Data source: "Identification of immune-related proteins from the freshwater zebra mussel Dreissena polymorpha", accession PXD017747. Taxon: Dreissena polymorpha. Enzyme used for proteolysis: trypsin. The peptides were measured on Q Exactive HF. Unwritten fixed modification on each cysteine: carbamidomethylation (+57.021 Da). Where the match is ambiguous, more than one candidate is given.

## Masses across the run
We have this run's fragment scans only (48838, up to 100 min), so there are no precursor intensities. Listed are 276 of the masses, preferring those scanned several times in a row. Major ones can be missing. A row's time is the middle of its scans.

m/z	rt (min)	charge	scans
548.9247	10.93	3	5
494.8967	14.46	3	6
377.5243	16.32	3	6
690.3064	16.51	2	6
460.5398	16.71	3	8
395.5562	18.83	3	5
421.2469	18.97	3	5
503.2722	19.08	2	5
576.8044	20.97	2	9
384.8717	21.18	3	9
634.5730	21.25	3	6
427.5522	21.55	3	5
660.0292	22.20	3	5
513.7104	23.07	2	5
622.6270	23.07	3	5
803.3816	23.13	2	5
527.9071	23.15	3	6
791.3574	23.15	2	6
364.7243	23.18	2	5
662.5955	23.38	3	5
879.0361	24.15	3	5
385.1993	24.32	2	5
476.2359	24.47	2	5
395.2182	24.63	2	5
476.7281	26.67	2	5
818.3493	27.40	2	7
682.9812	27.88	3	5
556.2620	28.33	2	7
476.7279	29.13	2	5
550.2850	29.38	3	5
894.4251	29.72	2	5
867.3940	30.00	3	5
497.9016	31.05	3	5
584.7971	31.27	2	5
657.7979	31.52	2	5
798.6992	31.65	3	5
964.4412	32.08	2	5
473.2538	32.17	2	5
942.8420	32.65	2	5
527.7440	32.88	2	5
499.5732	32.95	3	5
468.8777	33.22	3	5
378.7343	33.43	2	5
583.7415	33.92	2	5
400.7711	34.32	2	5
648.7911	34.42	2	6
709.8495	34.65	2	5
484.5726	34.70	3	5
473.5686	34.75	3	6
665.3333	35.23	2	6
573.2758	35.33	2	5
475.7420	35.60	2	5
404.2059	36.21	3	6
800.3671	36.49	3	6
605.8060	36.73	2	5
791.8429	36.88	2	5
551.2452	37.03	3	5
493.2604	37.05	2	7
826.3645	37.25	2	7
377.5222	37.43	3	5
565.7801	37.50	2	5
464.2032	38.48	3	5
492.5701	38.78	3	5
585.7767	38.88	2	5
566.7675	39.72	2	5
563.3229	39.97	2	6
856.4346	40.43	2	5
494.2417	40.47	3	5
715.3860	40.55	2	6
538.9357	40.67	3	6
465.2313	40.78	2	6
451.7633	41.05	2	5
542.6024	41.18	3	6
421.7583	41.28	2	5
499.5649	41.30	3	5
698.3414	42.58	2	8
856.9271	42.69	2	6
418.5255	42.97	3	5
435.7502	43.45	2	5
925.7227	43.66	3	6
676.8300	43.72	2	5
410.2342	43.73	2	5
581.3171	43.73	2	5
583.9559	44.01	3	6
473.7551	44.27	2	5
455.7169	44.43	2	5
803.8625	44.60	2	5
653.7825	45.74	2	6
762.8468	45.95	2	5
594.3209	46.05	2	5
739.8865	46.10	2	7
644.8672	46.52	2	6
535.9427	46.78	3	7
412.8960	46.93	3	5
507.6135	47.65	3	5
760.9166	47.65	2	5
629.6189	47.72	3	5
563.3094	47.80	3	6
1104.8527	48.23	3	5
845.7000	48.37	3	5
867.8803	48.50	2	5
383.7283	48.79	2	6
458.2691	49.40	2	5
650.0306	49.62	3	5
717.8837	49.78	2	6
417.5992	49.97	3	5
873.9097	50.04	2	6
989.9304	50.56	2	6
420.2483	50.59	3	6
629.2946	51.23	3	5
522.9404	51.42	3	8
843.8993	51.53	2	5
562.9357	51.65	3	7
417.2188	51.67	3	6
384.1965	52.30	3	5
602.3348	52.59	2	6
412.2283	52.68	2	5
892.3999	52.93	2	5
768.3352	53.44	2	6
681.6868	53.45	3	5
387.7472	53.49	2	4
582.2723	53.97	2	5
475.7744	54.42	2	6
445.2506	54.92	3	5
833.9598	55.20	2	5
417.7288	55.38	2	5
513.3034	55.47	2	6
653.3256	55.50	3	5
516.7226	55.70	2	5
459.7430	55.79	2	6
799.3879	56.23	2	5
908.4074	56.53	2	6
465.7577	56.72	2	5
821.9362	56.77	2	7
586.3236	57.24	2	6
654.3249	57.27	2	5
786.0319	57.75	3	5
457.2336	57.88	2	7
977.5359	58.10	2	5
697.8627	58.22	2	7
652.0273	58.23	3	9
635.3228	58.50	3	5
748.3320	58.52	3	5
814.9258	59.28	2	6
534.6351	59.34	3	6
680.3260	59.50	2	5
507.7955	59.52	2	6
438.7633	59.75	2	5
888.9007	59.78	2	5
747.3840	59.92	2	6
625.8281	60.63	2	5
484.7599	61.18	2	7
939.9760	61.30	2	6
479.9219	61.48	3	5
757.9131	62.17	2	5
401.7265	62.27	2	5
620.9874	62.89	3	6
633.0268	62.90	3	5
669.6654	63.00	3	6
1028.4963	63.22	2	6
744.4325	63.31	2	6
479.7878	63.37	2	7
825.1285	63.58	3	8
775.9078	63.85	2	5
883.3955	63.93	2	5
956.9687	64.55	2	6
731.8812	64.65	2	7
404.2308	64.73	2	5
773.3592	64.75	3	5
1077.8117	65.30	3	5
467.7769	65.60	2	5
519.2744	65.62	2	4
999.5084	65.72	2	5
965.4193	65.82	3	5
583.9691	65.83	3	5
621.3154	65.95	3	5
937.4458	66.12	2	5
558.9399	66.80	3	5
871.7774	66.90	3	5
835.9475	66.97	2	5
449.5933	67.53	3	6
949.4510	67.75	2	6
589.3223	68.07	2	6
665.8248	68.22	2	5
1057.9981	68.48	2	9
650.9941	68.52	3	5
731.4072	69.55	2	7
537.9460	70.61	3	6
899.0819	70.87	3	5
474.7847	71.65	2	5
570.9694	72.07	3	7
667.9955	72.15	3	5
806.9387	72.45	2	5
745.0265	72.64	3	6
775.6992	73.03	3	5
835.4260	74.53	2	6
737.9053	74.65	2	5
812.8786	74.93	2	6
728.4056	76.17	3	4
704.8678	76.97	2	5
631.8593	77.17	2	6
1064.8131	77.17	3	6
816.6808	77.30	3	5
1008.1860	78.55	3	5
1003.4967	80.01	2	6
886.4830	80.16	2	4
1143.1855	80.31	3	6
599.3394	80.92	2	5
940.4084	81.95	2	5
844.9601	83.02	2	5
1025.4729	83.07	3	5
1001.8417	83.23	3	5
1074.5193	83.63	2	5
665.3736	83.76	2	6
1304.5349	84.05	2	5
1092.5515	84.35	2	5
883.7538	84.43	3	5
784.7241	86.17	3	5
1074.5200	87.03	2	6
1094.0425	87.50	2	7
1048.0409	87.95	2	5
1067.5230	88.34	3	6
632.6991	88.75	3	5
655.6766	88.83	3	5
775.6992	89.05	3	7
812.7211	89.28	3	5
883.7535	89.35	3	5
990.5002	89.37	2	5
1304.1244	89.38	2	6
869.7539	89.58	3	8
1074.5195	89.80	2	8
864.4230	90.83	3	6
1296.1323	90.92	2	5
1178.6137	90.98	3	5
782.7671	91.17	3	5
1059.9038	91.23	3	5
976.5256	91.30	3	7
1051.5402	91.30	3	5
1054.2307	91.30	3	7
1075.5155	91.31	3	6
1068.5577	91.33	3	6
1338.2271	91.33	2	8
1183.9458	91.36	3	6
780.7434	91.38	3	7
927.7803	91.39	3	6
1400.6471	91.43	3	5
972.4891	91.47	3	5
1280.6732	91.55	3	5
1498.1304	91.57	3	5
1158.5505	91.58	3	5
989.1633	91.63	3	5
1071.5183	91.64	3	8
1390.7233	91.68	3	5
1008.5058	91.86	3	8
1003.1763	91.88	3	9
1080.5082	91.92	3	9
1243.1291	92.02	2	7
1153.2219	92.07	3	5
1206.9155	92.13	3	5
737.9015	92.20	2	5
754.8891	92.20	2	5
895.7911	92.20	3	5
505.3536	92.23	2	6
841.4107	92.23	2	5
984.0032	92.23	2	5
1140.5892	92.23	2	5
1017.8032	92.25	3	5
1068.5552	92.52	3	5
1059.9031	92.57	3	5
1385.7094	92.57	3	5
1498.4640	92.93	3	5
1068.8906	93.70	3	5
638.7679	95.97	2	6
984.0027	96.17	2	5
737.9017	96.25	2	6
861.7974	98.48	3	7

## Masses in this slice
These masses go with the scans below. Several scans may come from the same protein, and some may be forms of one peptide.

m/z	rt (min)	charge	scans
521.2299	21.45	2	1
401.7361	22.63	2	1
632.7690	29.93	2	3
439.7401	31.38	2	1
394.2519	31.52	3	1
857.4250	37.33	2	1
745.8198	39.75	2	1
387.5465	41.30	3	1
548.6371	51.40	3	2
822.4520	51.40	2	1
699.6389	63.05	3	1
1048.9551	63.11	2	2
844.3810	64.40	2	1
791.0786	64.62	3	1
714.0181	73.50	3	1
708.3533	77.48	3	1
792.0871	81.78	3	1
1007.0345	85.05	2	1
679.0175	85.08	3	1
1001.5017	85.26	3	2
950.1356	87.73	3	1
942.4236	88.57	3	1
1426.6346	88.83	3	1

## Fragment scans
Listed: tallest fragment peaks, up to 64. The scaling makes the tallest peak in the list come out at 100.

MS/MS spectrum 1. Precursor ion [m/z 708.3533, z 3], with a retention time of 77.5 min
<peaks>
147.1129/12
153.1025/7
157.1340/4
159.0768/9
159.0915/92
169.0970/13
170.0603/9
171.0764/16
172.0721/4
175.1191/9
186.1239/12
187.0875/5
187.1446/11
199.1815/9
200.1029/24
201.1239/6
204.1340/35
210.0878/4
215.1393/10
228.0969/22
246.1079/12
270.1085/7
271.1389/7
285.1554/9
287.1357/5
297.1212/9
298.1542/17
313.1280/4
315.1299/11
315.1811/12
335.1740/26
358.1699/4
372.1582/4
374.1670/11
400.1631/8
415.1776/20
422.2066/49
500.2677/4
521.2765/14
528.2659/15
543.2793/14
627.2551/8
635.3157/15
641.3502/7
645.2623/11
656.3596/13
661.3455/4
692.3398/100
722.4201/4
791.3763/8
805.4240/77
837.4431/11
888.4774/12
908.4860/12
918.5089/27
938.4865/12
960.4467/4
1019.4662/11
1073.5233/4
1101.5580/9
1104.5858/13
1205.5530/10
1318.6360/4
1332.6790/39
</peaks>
Sequence: SGTSGSWKPMWLLGNVSMGK [0.99]
Assignments: y1 = 147.1129; y2 = 204.1340; y3 = 335.1740; y4 = 422.2066; y5 = 521.2765; y6 = 635.3157; y7 = 692.3398; y8 = 805.4240; y9 = 918.5089; y10 = 1104.5858; y12 = 1332.6790; b3 = 246.1079; b8 = 791.3763; b10 = 1019.4662; b11 = 1205.5530; b12 = 1318.6360; y2-H2O = 186.1239; b3-H2O = 228.0969; b4-H2O = 315.1299; b7-H2O = 645.2623; int. GT = 159.0768; int. GN = 172.0721; int. GNV = 271.1389; int. LGN = 285.1554; int. WK = 315.1811; int. GNVS = 358.1699; int. PMW = 415.1776; int. PMWL = 528.2659; int. PMWLL = 641.3502; Imm-W = 159.0915

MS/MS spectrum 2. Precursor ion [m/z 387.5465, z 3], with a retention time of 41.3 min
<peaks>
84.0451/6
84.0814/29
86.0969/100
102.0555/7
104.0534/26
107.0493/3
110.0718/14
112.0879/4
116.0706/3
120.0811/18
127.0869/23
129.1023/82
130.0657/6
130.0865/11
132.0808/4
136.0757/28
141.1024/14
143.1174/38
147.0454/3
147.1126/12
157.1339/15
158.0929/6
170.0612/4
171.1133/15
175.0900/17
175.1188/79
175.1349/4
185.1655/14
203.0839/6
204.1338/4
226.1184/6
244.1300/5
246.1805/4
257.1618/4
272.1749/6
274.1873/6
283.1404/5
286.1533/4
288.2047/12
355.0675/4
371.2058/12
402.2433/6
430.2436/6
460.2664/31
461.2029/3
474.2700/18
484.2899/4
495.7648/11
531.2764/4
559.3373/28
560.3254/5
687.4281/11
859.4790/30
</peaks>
Sequence: VAMGDKVWVR [0.99]
Assignments: y1 = 175.1188; y2 = 274.1873; y3 = 460.2664; y4 = 559.3373; y5 = 687.4281; y7 = 859.4790; y7 2+ = 430.2436; y8 2+ = 495.7648; y9 2+ = 531.2764; b2 = 171.1133; y1-NH3 = 158.0929; y2-NH3 = 257.1618; a2 = 143.1174; Imm-K-NH3 = 84.0814; Imm-M = 104.0534; Imm-R-NH3 = 112.0879

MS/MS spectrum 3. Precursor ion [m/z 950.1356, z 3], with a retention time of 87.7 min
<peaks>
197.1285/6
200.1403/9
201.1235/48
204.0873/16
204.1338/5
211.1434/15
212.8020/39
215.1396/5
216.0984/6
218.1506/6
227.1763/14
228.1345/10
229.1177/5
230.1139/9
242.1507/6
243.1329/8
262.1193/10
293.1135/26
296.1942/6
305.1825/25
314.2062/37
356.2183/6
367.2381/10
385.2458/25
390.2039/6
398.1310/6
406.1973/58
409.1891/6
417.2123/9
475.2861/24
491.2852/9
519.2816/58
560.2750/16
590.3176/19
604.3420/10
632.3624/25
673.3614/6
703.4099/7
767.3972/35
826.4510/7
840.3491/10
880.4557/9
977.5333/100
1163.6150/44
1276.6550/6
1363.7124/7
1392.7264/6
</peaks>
Sequence: SILAYAFQDN(+0.98)GQFTQWPLYEGISAK [0.65]; else SILAYAFQDNGQFTQWPLYEGISAK picked at isotope +1 [0.15]; else anything else [0.20]
The 1 Da shift has two readings: isotope or deamidation.
Assignments under the best match: y2 = 218.1506; y3 = 305.1825; y5 = 475.2861; y7 = 767.3972; y9 = 977.5333; y10 = 1163.6150; y12 = 1392.7264; b2 = 201.1235; b3 = 314.2062; b4 = 385.2458; y2-H2O = 200.1403; b3-H2O = 296.1942; b4-H2O = 367.2381; int. PL = 211.1434; int. IL = 227.1763; int. TQ = 230.1139; int. YE = 293.1135; int. LYE = 406.1973; int. PLYEG = 560.2750; int. PLYEGI = 673.3614

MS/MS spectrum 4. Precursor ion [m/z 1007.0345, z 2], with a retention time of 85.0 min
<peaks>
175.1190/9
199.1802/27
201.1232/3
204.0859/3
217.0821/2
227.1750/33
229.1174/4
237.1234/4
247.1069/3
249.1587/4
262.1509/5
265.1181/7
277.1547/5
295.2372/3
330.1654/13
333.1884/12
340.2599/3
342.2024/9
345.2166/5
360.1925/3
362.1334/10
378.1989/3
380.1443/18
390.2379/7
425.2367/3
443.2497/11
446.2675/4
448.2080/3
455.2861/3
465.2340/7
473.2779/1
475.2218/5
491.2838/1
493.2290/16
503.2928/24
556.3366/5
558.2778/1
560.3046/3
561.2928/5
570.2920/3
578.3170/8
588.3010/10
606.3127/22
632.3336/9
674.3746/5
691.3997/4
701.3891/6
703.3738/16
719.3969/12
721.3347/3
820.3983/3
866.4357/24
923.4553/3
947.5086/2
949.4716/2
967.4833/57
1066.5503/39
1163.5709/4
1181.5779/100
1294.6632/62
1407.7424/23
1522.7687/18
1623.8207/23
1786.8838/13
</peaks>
Sequence: ILYTDLIDVTYAEGIASR [0.99]
Assignments: y1 = 175.1190; y2 = 262.1509; y3 = 333.1884; y4 = 446.2675; y5 = 503.2928; y6 = 632.3336; y7 = 703.3738; y8 = 866.4357; y9 = 967.4833; y10 = 1066.5503; y11 = 1181.5779; y12 = 1294.6632; y13 = 1407.7424; y14 = 1522.7687; y15 = 1623.8207; y16 = 1786.8838; b2 = 227.1750; b3 = 390.2379; b4 = 491.2838; b5 = 606.3127; b6 = 719.3969; b8 = 947.5086; y9-H2O = 949.4716; y11-H2O = 1163.5709; b4-H2O = 473.2779; b5-H2O = 588.3010; b6-H2O = 701.3891; a2 = 199.1802; a5 = 578.3170; a6 = 691.3997; int. VT = 201.1232; int. TD = 217.0821; int. DL = 229.1174; int. YT-CO = 237.1234; int. YT-H2O = 247.1069; int. LY-CO = 249.1587; int. YT = 265.1181; int. LY = 277.1547; int. TDL = 330.1654; int. DLI = 342.2024; int. LYT-H2O = 360.1925; int. YTD-H2O = 362.1334; int. LYT = 378.1989; int. YTD = 380.1443; int. TDLI = 443.2497; int. LYTD = 493.2290

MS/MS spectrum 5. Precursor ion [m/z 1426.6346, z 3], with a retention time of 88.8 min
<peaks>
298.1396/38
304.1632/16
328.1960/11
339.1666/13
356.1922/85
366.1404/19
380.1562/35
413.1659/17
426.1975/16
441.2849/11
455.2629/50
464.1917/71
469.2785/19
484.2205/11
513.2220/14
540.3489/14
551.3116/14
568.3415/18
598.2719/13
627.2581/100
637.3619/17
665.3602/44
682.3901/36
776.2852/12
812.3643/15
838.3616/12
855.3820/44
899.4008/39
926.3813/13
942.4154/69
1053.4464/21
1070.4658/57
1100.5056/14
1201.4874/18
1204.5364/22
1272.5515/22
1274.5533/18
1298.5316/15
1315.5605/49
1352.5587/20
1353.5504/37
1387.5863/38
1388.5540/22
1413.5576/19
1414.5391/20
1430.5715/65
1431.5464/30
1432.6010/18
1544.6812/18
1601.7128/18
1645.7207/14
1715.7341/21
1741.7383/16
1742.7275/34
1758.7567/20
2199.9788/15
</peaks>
Sequence: unidentified

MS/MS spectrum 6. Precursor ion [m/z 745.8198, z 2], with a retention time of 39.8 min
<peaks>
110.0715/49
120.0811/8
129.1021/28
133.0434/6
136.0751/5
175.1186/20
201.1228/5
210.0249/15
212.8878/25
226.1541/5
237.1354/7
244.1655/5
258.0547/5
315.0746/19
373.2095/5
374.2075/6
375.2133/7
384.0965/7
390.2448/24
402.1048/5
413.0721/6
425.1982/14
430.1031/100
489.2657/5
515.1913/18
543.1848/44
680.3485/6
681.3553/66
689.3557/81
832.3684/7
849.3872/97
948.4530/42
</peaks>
Sequence: CN(-17.03)GDLVCPSDKSR [0.75]; else anything else [0.25]
Assignments: y1 = 175.1186; y3 = 390.2448; y6 = 689.3557; y7 = 849.3872; y7 2+ = 425.1982; y8 = 948.4530; b2 = 258.0547; b3 = 315.0746; b4 = 430.1031; b5 = 543.1848; b4-NH3 = 413.0721; a1 = 133.0434; a4 = 402.1048; a5 = 515.1913

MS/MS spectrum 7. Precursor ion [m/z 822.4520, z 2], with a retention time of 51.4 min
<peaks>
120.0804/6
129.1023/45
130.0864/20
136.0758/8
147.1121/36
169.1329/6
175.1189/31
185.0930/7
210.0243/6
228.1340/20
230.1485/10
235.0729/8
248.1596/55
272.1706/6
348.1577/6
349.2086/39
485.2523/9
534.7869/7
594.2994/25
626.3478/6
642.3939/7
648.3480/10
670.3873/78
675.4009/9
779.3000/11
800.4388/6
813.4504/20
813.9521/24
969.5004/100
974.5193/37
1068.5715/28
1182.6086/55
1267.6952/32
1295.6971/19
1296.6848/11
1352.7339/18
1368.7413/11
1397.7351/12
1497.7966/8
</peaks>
Sequence: ALRDTLPSDVNLTTK [0.99]
Assignments: y1 = 147.1121; y2 = 248.1596; y3 = 349.2086; y6 = 675.4009; y9 = 974.5193; b6 = 670.3873; b9 = 969.5004; b9 2+ = 485.2523; b10 = 1068.5715; b10 2+ = 534.7869; b11 = 1182.6086; b12 = 1295.6971; b12 2+ = 648.3480; b14 = 1497.7966; y1-H2O = 129.1023; y1-NH3 = 130.0864; y2-H2O = 230.1485; a6 = 642.3939; a12 = 1267.6952; prec-H2O 2+ = 813.4504; int. PS = 185.0930; int. NL = 228.1340; prec-H2O 2+ 13C = 813.9521

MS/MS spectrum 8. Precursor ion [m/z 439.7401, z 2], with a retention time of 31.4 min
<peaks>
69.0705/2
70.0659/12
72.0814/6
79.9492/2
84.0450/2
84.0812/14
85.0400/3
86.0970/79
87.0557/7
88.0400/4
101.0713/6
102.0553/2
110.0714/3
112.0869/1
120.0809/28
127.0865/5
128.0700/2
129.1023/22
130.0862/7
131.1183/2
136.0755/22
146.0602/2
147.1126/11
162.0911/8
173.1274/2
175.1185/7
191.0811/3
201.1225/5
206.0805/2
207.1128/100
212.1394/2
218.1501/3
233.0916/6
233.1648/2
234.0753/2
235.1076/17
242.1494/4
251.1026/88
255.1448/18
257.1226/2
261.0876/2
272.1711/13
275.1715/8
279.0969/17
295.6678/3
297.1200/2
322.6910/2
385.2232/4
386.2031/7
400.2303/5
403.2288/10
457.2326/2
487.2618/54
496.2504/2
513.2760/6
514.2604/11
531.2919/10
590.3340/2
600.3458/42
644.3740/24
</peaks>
Sequence: SFLQQGAK [0.99]
Assignments: y1 = 147.1126; y2 = 218.1501; y3 = 275.1715; y4 = 403.2288; y5 = 531.2919; y6 = 644.3740; y6 2+ = 322.6910; b2 = 235.1076; y1-H2O = 129.1023; y1-NH3 = 130.0862; y2-NH3 = 201.1225; y4-NH3 = 386.2031; y5-NH3 = 514.2604; a2 = 207.1128; int. LQ = 242.1494; int. QQ = 257.1226; Imm-Q-NH3 = 84.0450; Imm-K-NH3 = 84.0812; Imm-L/I = 86.0970; Imm-Q = 101.0713; Imm-F = 120.0809

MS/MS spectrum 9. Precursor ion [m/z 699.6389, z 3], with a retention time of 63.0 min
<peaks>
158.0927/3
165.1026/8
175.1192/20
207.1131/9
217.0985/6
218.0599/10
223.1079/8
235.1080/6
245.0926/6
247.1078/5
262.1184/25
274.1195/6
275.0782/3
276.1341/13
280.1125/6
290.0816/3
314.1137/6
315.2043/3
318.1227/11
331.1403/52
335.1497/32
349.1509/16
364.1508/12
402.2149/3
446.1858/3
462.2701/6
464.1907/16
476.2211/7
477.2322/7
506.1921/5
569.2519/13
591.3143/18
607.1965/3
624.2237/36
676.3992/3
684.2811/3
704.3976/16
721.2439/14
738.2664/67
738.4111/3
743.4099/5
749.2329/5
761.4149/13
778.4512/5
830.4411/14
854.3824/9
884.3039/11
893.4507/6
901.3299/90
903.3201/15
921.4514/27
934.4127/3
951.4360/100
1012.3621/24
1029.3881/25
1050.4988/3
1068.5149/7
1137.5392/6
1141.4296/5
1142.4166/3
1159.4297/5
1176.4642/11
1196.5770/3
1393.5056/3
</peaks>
Sequence: KVSFELGCFQYNCECR [0.99]
Assignments: y1 = 175.1192; y2 = 335.1497; y3 = 464.1907; y4 = 624.2237; y5 = 738.2664; y6 = 901.3299; y7 = 1029.3881; y8 = 1176.4642; y10 = 1393.5056; b3 = 315.2043; b4 = 462.2701; b5 = 591.3143; b6 = 704.3976; b7 = 761.4149; b8 = 921.4514; b9 = 1068.5149; b10 = 1196.5770; y1-NH3 = 158.0927; y2-NH3 = 318.1227; y3-H2O = 446.1858; y4-NH3 = 607.1965; y5-NH3 = 721.2439; y6-NH3 = 884.3039; y7-NH3 = 1012.3621; y7-H2O 2+ = 506.1921; y8-NH3 = 1159.4297; b7-H2O = 743.4099; b9-H2O = 1050.4988; a6 = 676.3992; a8 = 893.4507; int. SF-CO = 207.1131; int. SF-H2O = 217.0985; int. GC = 218.0599; int. SF = 235.1080; int. FQ = 276.1341; int. CE = 290.0816; int. SFE = 364.1508; int. SFEL = 477.2322

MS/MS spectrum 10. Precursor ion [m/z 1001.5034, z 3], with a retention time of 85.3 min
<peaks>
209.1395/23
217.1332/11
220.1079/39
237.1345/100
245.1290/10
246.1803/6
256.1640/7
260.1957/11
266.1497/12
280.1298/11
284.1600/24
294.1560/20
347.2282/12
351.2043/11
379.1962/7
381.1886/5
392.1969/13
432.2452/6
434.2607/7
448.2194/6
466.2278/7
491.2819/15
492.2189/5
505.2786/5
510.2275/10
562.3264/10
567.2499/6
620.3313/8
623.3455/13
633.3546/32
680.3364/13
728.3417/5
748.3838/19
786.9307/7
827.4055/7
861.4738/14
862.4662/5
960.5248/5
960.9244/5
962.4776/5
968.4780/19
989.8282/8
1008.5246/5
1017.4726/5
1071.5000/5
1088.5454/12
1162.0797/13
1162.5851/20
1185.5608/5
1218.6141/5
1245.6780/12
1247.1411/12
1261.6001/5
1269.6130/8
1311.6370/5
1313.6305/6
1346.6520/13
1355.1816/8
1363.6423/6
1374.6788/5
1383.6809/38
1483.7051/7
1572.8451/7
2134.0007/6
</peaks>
Sequence: VHGSEGLFCTINDVIDREVLDAAGSSLK [0.99]
Assignments: y2 = 260.1957; y3 = 347.2282; y4 = 434.2607; y5 = 491.2819; y6 = 562.3264; y7 = 633.3546; y8 = 748.3838; y9 = 861.4738; y10 = 960.5248; y12 = 1245.6780; y12 2+ = 623.3455; y15 = 1572.8451; y15 2+ = 786.9307; y19 2+ = 1008.5246; y20 2+ = 1088.5454; y21 2+ = 1162.0797; y22 2+ = 1218.6141; y23 2+ = 1247.1411; y24 2+ = 1311.6370; y25 2+ = 1355.1816; y26 2+ = 1383.6809; y27 3+ = 968.4780; b2 = 237.1345; b3 = 294.1560; b4 = 381.1886; b5 = 510.2275; b6 = 567.2499; b7 = 680.3364; b8 = 827.4055; b19 2+ = 1071.5000; b21 2+ = 1185.5608; y25-NH3 2+ = 1346.6520; y26-H2O 2+ = 1374.6788; b5-H2O = 492.2189; b26-NH3 2+ = 1363.6423; a2 = 209.1395; y21 2+ 13C = 1162.5851

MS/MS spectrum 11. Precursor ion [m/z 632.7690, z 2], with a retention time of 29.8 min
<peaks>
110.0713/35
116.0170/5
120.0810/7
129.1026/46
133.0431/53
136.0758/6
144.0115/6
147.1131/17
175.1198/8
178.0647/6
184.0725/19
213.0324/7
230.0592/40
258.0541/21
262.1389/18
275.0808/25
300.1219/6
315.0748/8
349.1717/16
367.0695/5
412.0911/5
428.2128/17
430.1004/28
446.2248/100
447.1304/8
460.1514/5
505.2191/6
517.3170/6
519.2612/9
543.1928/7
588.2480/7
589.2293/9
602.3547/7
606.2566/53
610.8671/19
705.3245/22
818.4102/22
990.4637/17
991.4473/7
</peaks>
Sequence: CNGDLVCPSDK [0.99]
Assignments: y1 = 147.1131; y2 = 262.1389; y3 = 349.1717; y4 = 446.2248; y5 = 606.2566; y6 = 705.3245; y7 = 818.4102; y9 = 990.4637; b2 = 275.0808; b4 = 447.1304; y1-H2O = 129.1026; y4-H2O = 428.2128; y5-H2O = 588.2480; y5-NH3 = 589.2293; b2-NH3 = 258.0541; b3-NH3 = 315.0748; b4-NH3 = 430.1004; b5-NH3 = 543.1928; a1 = 133.0431; int. PSD = 300.1219; int. CPSD = 460.1514

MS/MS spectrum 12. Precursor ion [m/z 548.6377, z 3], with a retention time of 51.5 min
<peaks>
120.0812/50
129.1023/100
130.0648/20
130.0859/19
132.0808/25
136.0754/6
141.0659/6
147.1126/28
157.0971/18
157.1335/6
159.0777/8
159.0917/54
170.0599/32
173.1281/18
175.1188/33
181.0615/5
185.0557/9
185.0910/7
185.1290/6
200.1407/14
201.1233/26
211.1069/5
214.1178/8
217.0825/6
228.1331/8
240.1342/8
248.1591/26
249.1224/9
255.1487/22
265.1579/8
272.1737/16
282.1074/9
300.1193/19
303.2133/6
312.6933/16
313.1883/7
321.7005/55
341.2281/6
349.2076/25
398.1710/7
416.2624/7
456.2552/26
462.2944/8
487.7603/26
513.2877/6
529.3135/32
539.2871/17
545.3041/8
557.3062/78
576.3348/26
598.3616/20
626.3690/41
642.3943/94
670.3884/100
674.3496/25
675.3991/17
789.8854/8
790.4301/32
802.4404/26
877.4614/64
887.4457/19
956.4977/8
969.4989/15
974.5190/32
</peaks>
Same neutral mass as scan 7, at another charge and at about the same time. Recurring here: that scan's b6, b9, y1, y2, y3, y6 and y9.
Sequence: ALRDTLPSDVNLTTK [0.99]
Assignments: y1 = 147.1126; y2 = 248.1591; y3 = 349.2076; y4 = 462.2944; y5 = 576.3348; y6 = 675.3991; y7 = 790.4301; y8 = 877.4614; y9 = 974.5190; y9 2+ = 487.7603; b2 = 185.1290; b3 = 341.2281; b4 = 456.2552; b5 = 557.3062; b6 = 670.3884; b9 = 969.4989; y1-H2O = 129.1023; y1-NH3 = 130.0859; y9-H2O = 956.4977; b5-H2O = 539.2871; a2 = 157.1335; a6 = 642.3943; int. PSD-H2O = 282.1074; int. PSD = 300.1193

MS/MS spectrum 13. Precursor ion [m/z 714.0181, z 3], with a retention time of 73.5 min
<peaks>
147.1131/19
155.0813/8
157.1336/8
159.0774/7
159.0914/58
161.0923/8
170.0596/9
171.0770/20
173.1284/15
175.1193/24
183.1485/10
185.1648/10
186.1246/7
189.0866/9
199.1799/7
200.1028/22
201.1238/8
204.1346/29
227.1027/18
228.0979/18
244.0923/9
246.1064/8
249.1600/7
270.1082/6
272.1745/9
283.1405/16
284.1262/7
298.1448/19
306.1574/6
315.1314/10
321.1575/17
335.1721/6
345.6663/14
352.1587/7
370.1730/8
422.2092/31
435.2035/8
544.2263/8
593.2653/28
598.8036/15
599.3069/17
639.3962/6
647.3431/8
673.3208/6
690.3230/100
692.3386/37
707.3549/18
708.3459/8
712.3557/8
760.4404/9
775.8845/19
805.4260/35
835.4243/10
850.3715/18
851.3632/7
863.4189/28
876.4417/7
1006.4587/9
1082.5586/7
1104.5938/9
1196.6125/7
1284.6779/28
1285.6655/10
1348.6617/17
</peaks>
Sequence: SGTSGSWKPM(+15.99)WLLGNVSMGK picked at isotope +1 [0.85]; else anything else [0.15]
Assignments: y1 = 147.1131; y2 = 204.1346; y3 = 335.1721; y4 = 422.2092; y7 = 692.3386; y8 = 805.4260; y10 = 1104.5938; y12 = 1348.6617; b3 = 246.1064; y2-H2O = 186.1246; y12-CH4SO = 1284.6779; b3-H2O = 228.0979; b4-H2O = 315.1314; Imm-W = 159.0914

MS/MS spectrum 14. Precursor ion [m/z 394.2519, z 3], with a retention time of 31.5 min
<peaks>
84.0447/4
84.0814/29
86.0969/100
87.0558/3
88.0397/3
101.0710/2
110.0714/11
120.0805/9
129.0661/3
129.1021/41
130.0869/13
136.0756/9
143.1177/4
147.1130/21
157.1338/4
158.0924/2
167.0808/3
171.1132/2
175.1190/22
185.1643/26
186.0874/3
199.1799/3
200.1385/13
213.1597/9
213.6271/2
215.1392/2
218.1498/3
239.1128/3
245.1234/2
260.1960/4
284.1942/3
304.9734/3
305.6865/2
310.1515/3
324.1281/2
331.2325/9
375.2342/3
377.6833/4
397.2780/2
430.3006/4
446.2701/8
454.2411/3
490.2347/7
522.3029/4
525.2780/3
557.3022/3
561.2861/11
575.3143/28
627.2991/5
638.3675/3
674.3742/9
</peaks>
Sequence: SKTHAILVALK [0.99]
Assignments: y1 = 147.1130; y2 = 260.1960; y3 = 331.2325; y4 = 430.3006; b4 = 454.2411; b5 = 525.2780; b6 = 638.3675; y1-H2O = 129.1021; y1-NH3 = 130.0869; int. THA = 310.1515; int. AILV = 397.2780; Imm-K-NH3 = 84.0814; Imm-L/I = 86.0969; Imm-H = 110.0714

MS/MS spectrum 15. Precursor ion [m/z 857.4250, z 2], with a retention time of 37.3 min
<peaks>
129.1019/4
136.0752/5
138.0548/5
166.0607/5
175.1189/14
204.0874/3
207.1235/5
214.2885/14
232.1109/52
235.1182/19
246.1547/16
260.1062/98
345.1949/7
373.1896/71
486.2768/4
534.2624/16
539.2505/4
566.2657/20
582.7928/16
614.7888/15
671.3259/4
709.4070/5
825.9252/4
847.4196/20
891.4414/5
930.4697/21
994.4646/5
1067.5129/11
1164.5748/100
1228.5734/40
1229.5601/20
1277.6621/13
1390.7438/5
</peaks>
Sequence: CVILPHM(+15.99)GTNTVEAR [0.99]
Assignments: y1 = 175.1189; y2 = 246.1547; y8 = 847.4196; y9 = 994.4646; y10 2+ = 566.2657; y11 = 1228.5734; y11 2+ = 614.7888; y12 2+ = 671.3259; b2 = 260.1062; b3 = 373.1896; b4 = 486.2768; y9-CH4SO = 930.4697; y10-CH4SO 2+ = 534.2624; y11-CH4SO = 1164.5748; y11-CH4SO 2+ = 582.7928; y12-CH4SO = 1277.6621; y13-CH4SO = 1390.7438; a2 = 232.1109; a3 = 345.1949; int. PH-CO = 207.1235; int. PH = 235.1182

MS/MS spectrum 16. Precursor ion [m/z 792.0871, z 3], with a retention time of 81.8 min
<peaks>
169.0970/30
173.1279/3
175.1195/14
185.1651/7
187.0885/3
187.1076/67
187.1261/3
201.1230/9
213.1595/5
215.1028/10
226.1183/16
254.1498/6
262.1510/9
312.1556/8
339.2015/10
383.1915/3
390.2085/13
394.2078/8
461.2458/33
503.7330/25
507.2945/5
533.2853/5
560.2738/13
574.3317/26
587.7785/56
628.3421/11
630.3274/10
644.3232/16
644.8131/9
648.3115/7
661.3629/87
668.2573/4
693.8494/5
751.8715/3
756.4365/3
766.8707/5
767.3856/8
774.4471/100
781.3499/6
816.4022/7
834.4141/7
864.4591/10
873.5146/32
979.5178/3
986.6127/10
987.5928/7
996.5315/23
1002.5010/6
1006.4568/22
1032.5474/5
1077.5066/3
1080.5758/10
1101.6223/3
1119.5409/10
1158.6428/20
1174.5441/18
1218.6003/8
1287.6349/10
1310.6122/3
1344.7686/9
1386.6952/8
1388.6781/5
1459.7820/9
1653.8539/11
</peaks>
Sequence: DVPAPQIGHDSVGDLVISLAQSR [0.99]
Assignments: y1 = 175.1195; y2 = 262.1510; y3 = 390.2085; y4 = 461.2458; y5 = 574.3317; y6 = 661.3629; y7 = 774.4471; y8 = 873.5146; y9 = 986.6127; y10 = 1101.6223; y11 = 1158.6428; y14 = 1459.7820; y16 = 1653.8539; y19 2+ = 996.5315; y21 2+ = 1080.5758; b2 = 215.1028; b3 = 312.1556; b4 = 383.1915; y7-H2O = 756.4365; a2 = 187.1076; int. PA = 169.0970; int. IS-CO = 173.1279; int. LV-CO = 185.1651; int. IS = 201.1230; int. LV = 213.1595; int. PQ = 226.1183; int. PQI = 339.2015; int. PAPQ = 394.2078; int. PAPQI = 507.2945; int. PQIGH = 533.2853; int. PQIGHD = 648.3115

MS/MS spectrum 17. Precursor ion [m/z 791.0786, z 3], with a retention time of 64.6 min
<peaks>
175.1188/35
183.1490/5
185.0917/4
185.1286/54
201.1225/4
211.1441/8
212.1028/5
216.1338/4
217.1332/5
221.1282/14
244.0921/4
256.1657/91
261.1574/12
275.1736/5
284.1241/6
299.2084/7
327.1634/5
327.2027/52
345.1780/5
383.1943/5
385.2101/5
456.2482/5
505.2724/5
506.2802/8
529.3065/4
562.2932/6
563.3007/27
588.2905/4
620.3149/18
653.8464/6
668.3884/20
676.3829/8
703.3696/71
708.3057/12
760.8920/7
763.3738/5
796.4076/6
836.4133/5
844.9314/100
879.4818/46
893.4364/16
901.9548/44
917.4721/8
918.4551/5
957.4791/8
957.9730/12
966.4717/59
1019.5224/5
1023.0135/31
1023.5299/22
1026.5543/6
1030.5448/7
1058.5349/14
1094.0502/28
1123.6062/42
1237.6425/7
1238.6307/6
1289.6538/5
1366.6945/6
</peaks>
Sequence: AIAAIENPADVCVISARPYGQR [0.99]
Assignments: y1 = 175.1188; y5 = 620.3149; y11 2+ = 653.8464; y12 2+ = 703.3696; y13 2+ = 760.8920; y14 2+ = 796.4076; y15 2+ = 844.9314; y16 2+ = 901.9548; y18 2+ = 1023.0135; y19 2+ = 1058.5349; y20 2+ = 1094.0502; b2 = 185.1286; b3 = 256.1657; b4 = 327.2027; y8-NH3 = 917.4721; y9-NH3 = 1030.5448; y11-NH3 = 1289.6538; y15-NH3 2+ = 836.4133; y16-NH3 2+ = 893.4364; y17-H2O 2+ = 957.4791; y17-NH3 2+ = 957.9730; a4 = 299.2084; int. IS = 201.1225; int. NP = 212.1028; int. EN = 244.0921; int. PAD = 284.1241; int. PADV = 383.1943; int. AAIE = 385.2101

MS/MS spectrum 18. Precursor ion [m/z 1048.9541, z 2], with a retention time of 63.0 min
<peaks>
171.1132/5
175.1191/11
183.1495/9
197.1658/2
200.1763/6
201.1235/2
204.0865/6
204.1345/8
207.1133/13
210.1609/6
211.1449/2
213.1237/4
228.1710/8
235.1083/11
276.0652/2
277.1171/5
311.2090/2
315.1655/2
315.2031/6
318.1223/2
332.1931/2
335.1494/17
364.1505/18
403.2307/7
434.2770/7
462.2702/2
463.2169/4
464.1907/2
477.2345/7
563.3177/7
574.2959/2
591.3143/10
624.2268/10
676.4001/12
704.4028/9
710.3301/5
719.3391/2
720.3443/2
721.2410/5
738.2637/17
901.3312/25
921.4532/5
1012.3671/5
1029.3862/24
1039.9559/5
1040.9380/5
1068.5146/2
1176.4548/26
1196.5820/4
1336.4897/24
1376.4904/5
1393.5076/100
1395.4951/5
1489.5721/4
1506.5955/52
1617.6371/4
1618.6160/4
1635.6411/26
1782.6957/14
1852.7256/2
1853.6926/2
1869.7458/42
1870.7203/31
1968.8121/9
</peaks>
The same neutral mass as scan 9, in a different charge state and at about the same time. Shared peaks include scan 9's y2, y3, y4, y5, y6, y7, y8 and y10.
Sequence: KVSFELGCFQYNCECR [0.99]
Assignments: y1 = 175.1191; y2 = 335.1494; y3 = 464.1907; y4 = 624.2268; y5 = 738.2637; y6 = 901.3312; y7 = 1029.3862; y8 = 1176.4548; y9 = 1336.4897; y10 = 1393.5076; y11 = 1506.5955; y12 = 1635.6411; y13 = 1782.6957; y14 = 1869.7458; y15 = 1968.8121; b2 = 228.1710; b3 = 315.2031; b4 = 462.2702; b5 = 591.3143; b6 = 704.4028; b8 = 921.4532; b9 = 1068.5146; b10 = 1196.5820; y2-NH3 = 318.1223; y5-NH3 = 721.2410; y7-NH3 = 1012.3671; y10-NH3 = 1376.4904; y11-NH3 = 1489.5721; y12-H2O = 1617.6371; y12-NH3 = 1618.6160; y14-NH3 = 1852.7256; b2-H2O = 210.1609; b2-NH3 = 211.1449; b5-NH3 = 574.2959; a2 = 200.1763; a4 = 434.2770; a5 = 563.3177; a6 = 676.4001; prec-H2O 2+ = 1039.9559; int. LG = 171.1132; int. SF-CO = 207.1133; int. SF = 235.1083; int. FE = 277.1171; int. SFE = 364.1505; int. VSFE = 463.2169; int. SFEL = 477.2345

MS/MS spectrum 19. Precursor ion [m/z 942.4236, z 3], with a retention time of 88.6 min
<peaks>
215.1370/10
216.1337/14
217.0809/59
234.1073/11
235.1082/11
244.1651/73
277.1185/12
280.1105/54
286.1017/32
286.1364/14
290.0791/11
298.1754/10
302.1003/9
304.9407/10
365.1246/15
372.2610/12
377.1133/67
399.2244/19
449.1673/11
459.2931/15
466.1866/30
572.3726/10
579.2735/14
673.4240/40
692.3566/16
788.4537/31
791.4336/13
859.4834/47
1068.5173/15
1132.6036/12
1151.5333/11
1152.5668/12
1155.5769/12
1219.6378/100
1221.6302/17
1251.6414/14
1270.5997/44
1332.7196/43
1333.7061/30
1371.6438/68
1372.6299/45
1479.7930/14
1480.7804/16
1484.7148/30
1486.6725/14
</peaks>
Sequence: SECFGEDFEENFISCLADTLSKPK picked at isotope +2 [0.98]
Assignments: y2 = 244.1651; y3 = 372.2610; y4 = 459.2931; y5 = 572.3726; y6 = 673.4240; y7 = 788.4537; y8 = 859.4834; y10 = 1132.6036; y11 = 1219.6378; y12 = 1332.7196; y13 = 1479.7930; b2 = 217.0809; b3 = 377.1133; int. TL = 215.1370; int. SK = 216.1337; int. FE = 277.1185; int. EC = 290.0791; int. GED = 302.1003; int. FGED = 449.1673

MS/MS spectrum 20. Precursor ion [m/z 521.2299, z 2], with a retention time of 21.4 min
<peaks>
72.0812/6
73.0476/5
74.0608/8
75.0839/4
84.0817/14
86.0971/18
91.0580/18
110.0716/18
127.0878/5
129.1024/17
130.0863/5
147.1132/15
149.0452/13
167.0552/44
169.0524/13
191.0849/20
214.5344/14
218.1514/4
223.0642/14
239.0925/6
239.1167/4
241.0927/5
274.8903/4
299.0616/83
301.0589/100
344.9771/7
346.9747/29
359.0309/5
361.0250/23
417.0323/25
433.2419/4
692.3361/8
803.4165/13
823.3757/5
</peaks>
Sequence: M(+15.99)AMCVNTAK [0.75]; else MAM(+15.99)CVNTAK [0.15]
These differ only in where the modification sits.
Assignments under the best match: y1 = 147.1132; y2 = 218.1514; y4 = 433.2419; y6 = 692.3361; y7 = 823.3757; y1-H2O = 129.1024; y1-NH3 = 130.0863; a2 = 191.0849; Imm-V = 72.0812; Imm-T = 74.0608; Imm-K-NH3 = 84.0817

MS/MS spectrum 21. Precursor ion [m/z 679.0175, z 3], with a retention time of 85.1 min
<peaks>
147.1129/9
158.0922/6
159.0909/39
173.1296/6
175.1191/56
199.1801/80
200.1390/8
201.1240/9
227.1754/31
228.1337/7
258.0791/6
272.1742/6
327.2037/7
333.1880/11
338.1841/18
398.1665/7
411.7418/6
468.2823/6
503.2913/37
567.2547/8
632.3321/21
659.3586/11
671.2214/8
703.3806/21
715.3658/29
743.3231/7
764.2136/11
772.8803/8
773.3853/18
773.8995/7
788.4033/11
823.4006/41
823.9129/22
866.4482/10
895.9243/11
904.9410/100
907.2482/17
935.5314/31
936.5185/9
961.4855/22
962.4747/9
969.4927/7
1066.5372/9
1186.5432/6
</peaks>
Compared with scan 4, the neutral mass is about 21.98 Da heavier. Recurring here: scan 4's b2, y1, y3, y5, y6, y7, y8 and y10. Shifted by that mass: scan 4's b8 to 969.4927.
Sequence: ILYTDLIDVTYAEGIASR and a sodium ion in place of a proton (+21.982 Da), position not fixed by the fragments [0.90]
Assignments: y1 = 175.1191; y3 = 333.1880; y5 = 503.2913; y6 = 632.3321; y7 = 703.3806; y8 = 866.4482; y10 = 1066.5372; y13 2+ = 715.3658; y14 2+ = 772.8803; y15 2+ = 823.4006; y16 2+ = 904.9410; y17 2+ = 961.4855; b2 = 227.1754; b8 = 969.4927; y1-NH3 = 158.0922; y11-NH3 = 1186.5432; y16-H2O 2+ = 895.9243; a2 = 199.1801; int. VT-CO = 173.1296; int. VT = 201.1240

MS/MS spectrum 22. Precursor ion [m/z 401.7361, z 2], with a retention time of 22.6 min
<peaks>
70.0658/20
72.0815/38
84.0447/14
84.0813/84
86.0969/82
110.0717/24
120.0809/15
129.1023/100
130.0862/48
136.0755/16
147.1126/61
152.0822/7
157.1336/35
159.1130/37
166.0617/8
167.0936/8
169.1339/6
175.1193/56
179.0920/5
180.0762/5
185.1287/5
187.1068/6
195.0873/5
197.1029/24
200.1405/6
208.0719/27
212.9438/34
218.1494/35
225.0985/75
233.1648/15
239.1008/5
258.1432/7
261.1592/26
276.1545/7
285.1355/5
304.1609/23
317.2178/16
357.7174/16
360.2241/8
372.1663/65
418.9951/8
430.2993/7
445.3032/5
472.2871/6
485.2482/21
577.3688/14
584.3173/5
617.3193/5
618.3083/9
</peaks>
Sequence: SHFIVAK picked at isotope +1 [0.99]
Assignments: y1 = 147.1126; y2 = 218.1494; y3 = 317.2178; y4 = 430.2993; y5 = 577.3688; y6 2+ = 357.7174; b2 = 225.0985; b3 = 372.1663; b4 = 485.2482; b5 = 584.3173; y1-H2O = 129.1023; y1-NH3 = 130.0862; y2-H2O = 200.1405; a2 = 197.1029; int. FI-CO = 233.1648; int. FI = 261.1592; int. HF = 285.1355; int. FIV = 360.2241; Imm-V = 72.0815; Imm-K-NH3 = 84.0813; Imm-L/I = 86.0969; Imm-H = 110.0717; Imm-F = 120.0809

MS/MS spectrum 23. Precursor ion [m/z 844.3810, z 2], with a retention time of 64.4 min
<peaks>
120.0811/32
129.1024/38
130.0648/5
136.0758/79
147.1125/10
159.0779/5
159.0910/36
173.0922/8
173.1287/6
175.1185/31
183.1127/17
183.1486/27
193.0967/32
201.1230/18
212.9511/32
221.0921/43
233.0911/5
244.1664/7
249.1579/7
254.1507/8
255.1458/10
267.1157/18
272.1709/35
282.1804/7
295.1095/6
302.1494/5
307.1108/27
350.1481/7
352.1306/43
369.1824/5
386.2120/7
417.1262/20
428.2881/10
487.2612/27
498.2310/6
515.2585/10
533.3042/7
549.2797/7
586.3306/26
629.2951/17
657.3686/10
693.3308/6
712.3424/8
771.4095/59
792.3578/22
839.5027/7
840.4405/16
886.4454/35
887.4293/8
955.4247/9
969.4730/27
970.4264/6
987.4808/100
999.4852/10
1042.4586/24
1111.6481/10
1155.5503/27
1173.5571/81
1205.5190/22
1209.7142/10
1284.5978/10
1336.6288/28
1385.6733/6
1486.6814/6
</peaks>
Sequence: GYMYWTDNAVTNPR [0.99]
Assignments: y1 = 175.1185; y2 = 272.1709; y3 = 386.2120; y4 = 487.2612; y5 = 586.3306; y6 = 657.3686; y7 = 771.4095; y8 = 886.4454; y9 = 987.4808; y10 = 1173.5571; y11 = 1336.6288; b2 = 221.0921; b3 = 352.1306; y2-NH3 = 255.1458; y3-NH3 = 369.1824; y9-H2O = 969.4730; y10-H2O = 1155.5503; a2 = 193.0967; int. VT-CO = 173.1287; int. VT-H2O = 183.1127; int. VT = 201.1230; int. YM-CO = 267.1157; int. YM = 295.1095; int. YW = 350.1481; Imm-Y = 136.0758; Imm-W = 159.0910

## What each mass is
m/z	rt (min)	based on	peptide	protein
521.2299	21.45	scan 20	M(+15.99)AMCVNTAK (site uncertain)	Glyoxylate reductase/hydroxypyruvate reductase (A0A9D4F1R7)
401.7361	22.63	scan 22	SHFIVAK picked at isotope +1	Uncharacterized protein (A0A9D4E5V6)
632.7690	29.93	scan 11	CNGDLVCPSDK	Uncharacterized protein (A0A9D4RIZ7)
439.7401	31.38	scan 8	SFLQQGAK	Uncharacterized protein (A0A9D4E5V6)
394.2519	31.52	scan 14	SKTHAILVALK	Proteasome subunit alpha type (A0A9D4HZ59)
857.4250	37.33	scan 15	CVILPHM(+15.99)GTNTVEAR	Glyoxylate reductase/hydroxypyruvate reductase (A0A9D4F1R7)
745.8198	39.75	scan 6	CN(-17.03)GDLVCPSDKSR (uncertain)	Uncharacterized protein (A0A9D4RIZ7), if the peptide is right
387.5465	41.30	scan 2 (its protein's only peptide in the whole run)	VAMGDKVWVR	C1q domain-containing protein (A0A9D4G0H5) (rests on one peptide)
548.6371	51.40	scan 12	ALRDTLPSDVNLTTK	Proteasome subunit alpha type (A0A9D4HZ59)
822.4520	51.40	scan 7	ALRDTLPSDVNLTTK	Proteasome subunit alpha type (A0A9D4HZ59)
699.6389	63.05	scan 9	KVSFELGCFQYNCECR	Uncharacterized protein (A0A9D4RIZ7)
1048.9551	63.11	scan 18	KVSFELGCFQYNCECR	Uncharacterized protein (A0A9D4RIZ7)
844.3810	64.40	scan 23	GYMYWTDNAVTNPR	Uncharacterized protein (A0A9D4RJK0)
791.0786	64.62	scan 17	AIAAIENPADVCVISARPYGQR	Small ribosomal subunit protein uS2 (A0A9D4REK5)
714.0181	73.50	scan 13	SGTSGSWKPM(+15.99)WLLGNVSMGK picked at isotope +1	Glyoxylate reductase/hydroxypyruvate reductase (A0A9D4F1R7)
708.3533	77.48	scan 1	SGTSGSWKPMWLLGNVSMGK	Glyoxylate reductase/hydroxypyruvate reductase (A0A9D4F1R7)
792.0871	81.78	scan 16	DVPAPQIGHDSVGDLVISLAQSR	Uncharacterized protein (A0A9D4E5V6)
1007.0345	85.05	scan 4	ILYTDLIDVTYAEGIASR	Glyoxylate reductase/hydroxypyruvate reductase (A0A9D4F1R7)
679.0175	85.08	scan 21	ILYTDLIDVTYAEGIASR with a sodium ion in place of a proton (+21.982 Da); the site is not settled	Glyoxylate reductase/hydroxypyruvate reductase (A0A9D4F1R7)
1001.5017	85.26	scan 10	VHGSEGLFCTINDVIDREVLDAAGSSLK	Glyoxylate reductase/hydroxypyruvate reductase (A0A9D4F1R7)
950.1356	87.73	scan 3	SILAYAFQDN(+0.98)GQFTQWPLYEGISAK (uncertain)	Uncharacterized protein (A0A9D4RJK0), if the peptide is right
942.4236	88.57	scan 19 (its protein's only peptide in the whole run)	SECFGEDFEENFISCLADTLSKPK picked at isotope +2	D-dopachrome decarboxylase (A0A9D4S0T5) (rests on one peptide)
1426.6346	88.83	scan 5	not assigned	-

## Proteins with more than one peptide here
- Scans 1, 4, 10, 13, 15, 20 and 21: 5 peptides of Glyoxylate reductase/hydroxypyruvate reductase (DPMN_168423, A0A9D4F1R7). These scans cover residues 44-71, 130-149, 175-192 and 281-304 of its 311 residues.
- Scans 7, 12 and 14: 2 peptides of Proteasome subunit alpha type (DPMN_044911, A0A9D4HZ59). These scans cover residues 40-50 and 194-208 of its 281 residues.
- Scans 8, 16 and 22: 3 peptides of Uncharacterized protein (DPMN_173825, A0A9D4E5V6). These scans cover residues 24-31, 117-123 and 197-219 of its 245 residues.
- Scans 9, 11 and 18: 2 peptides of Uncharacterized protein (DPMN_031327, A0A9D4RIZ7). These scans cover residues 14-40 of its 83 residues. Scan 6 may belong here too.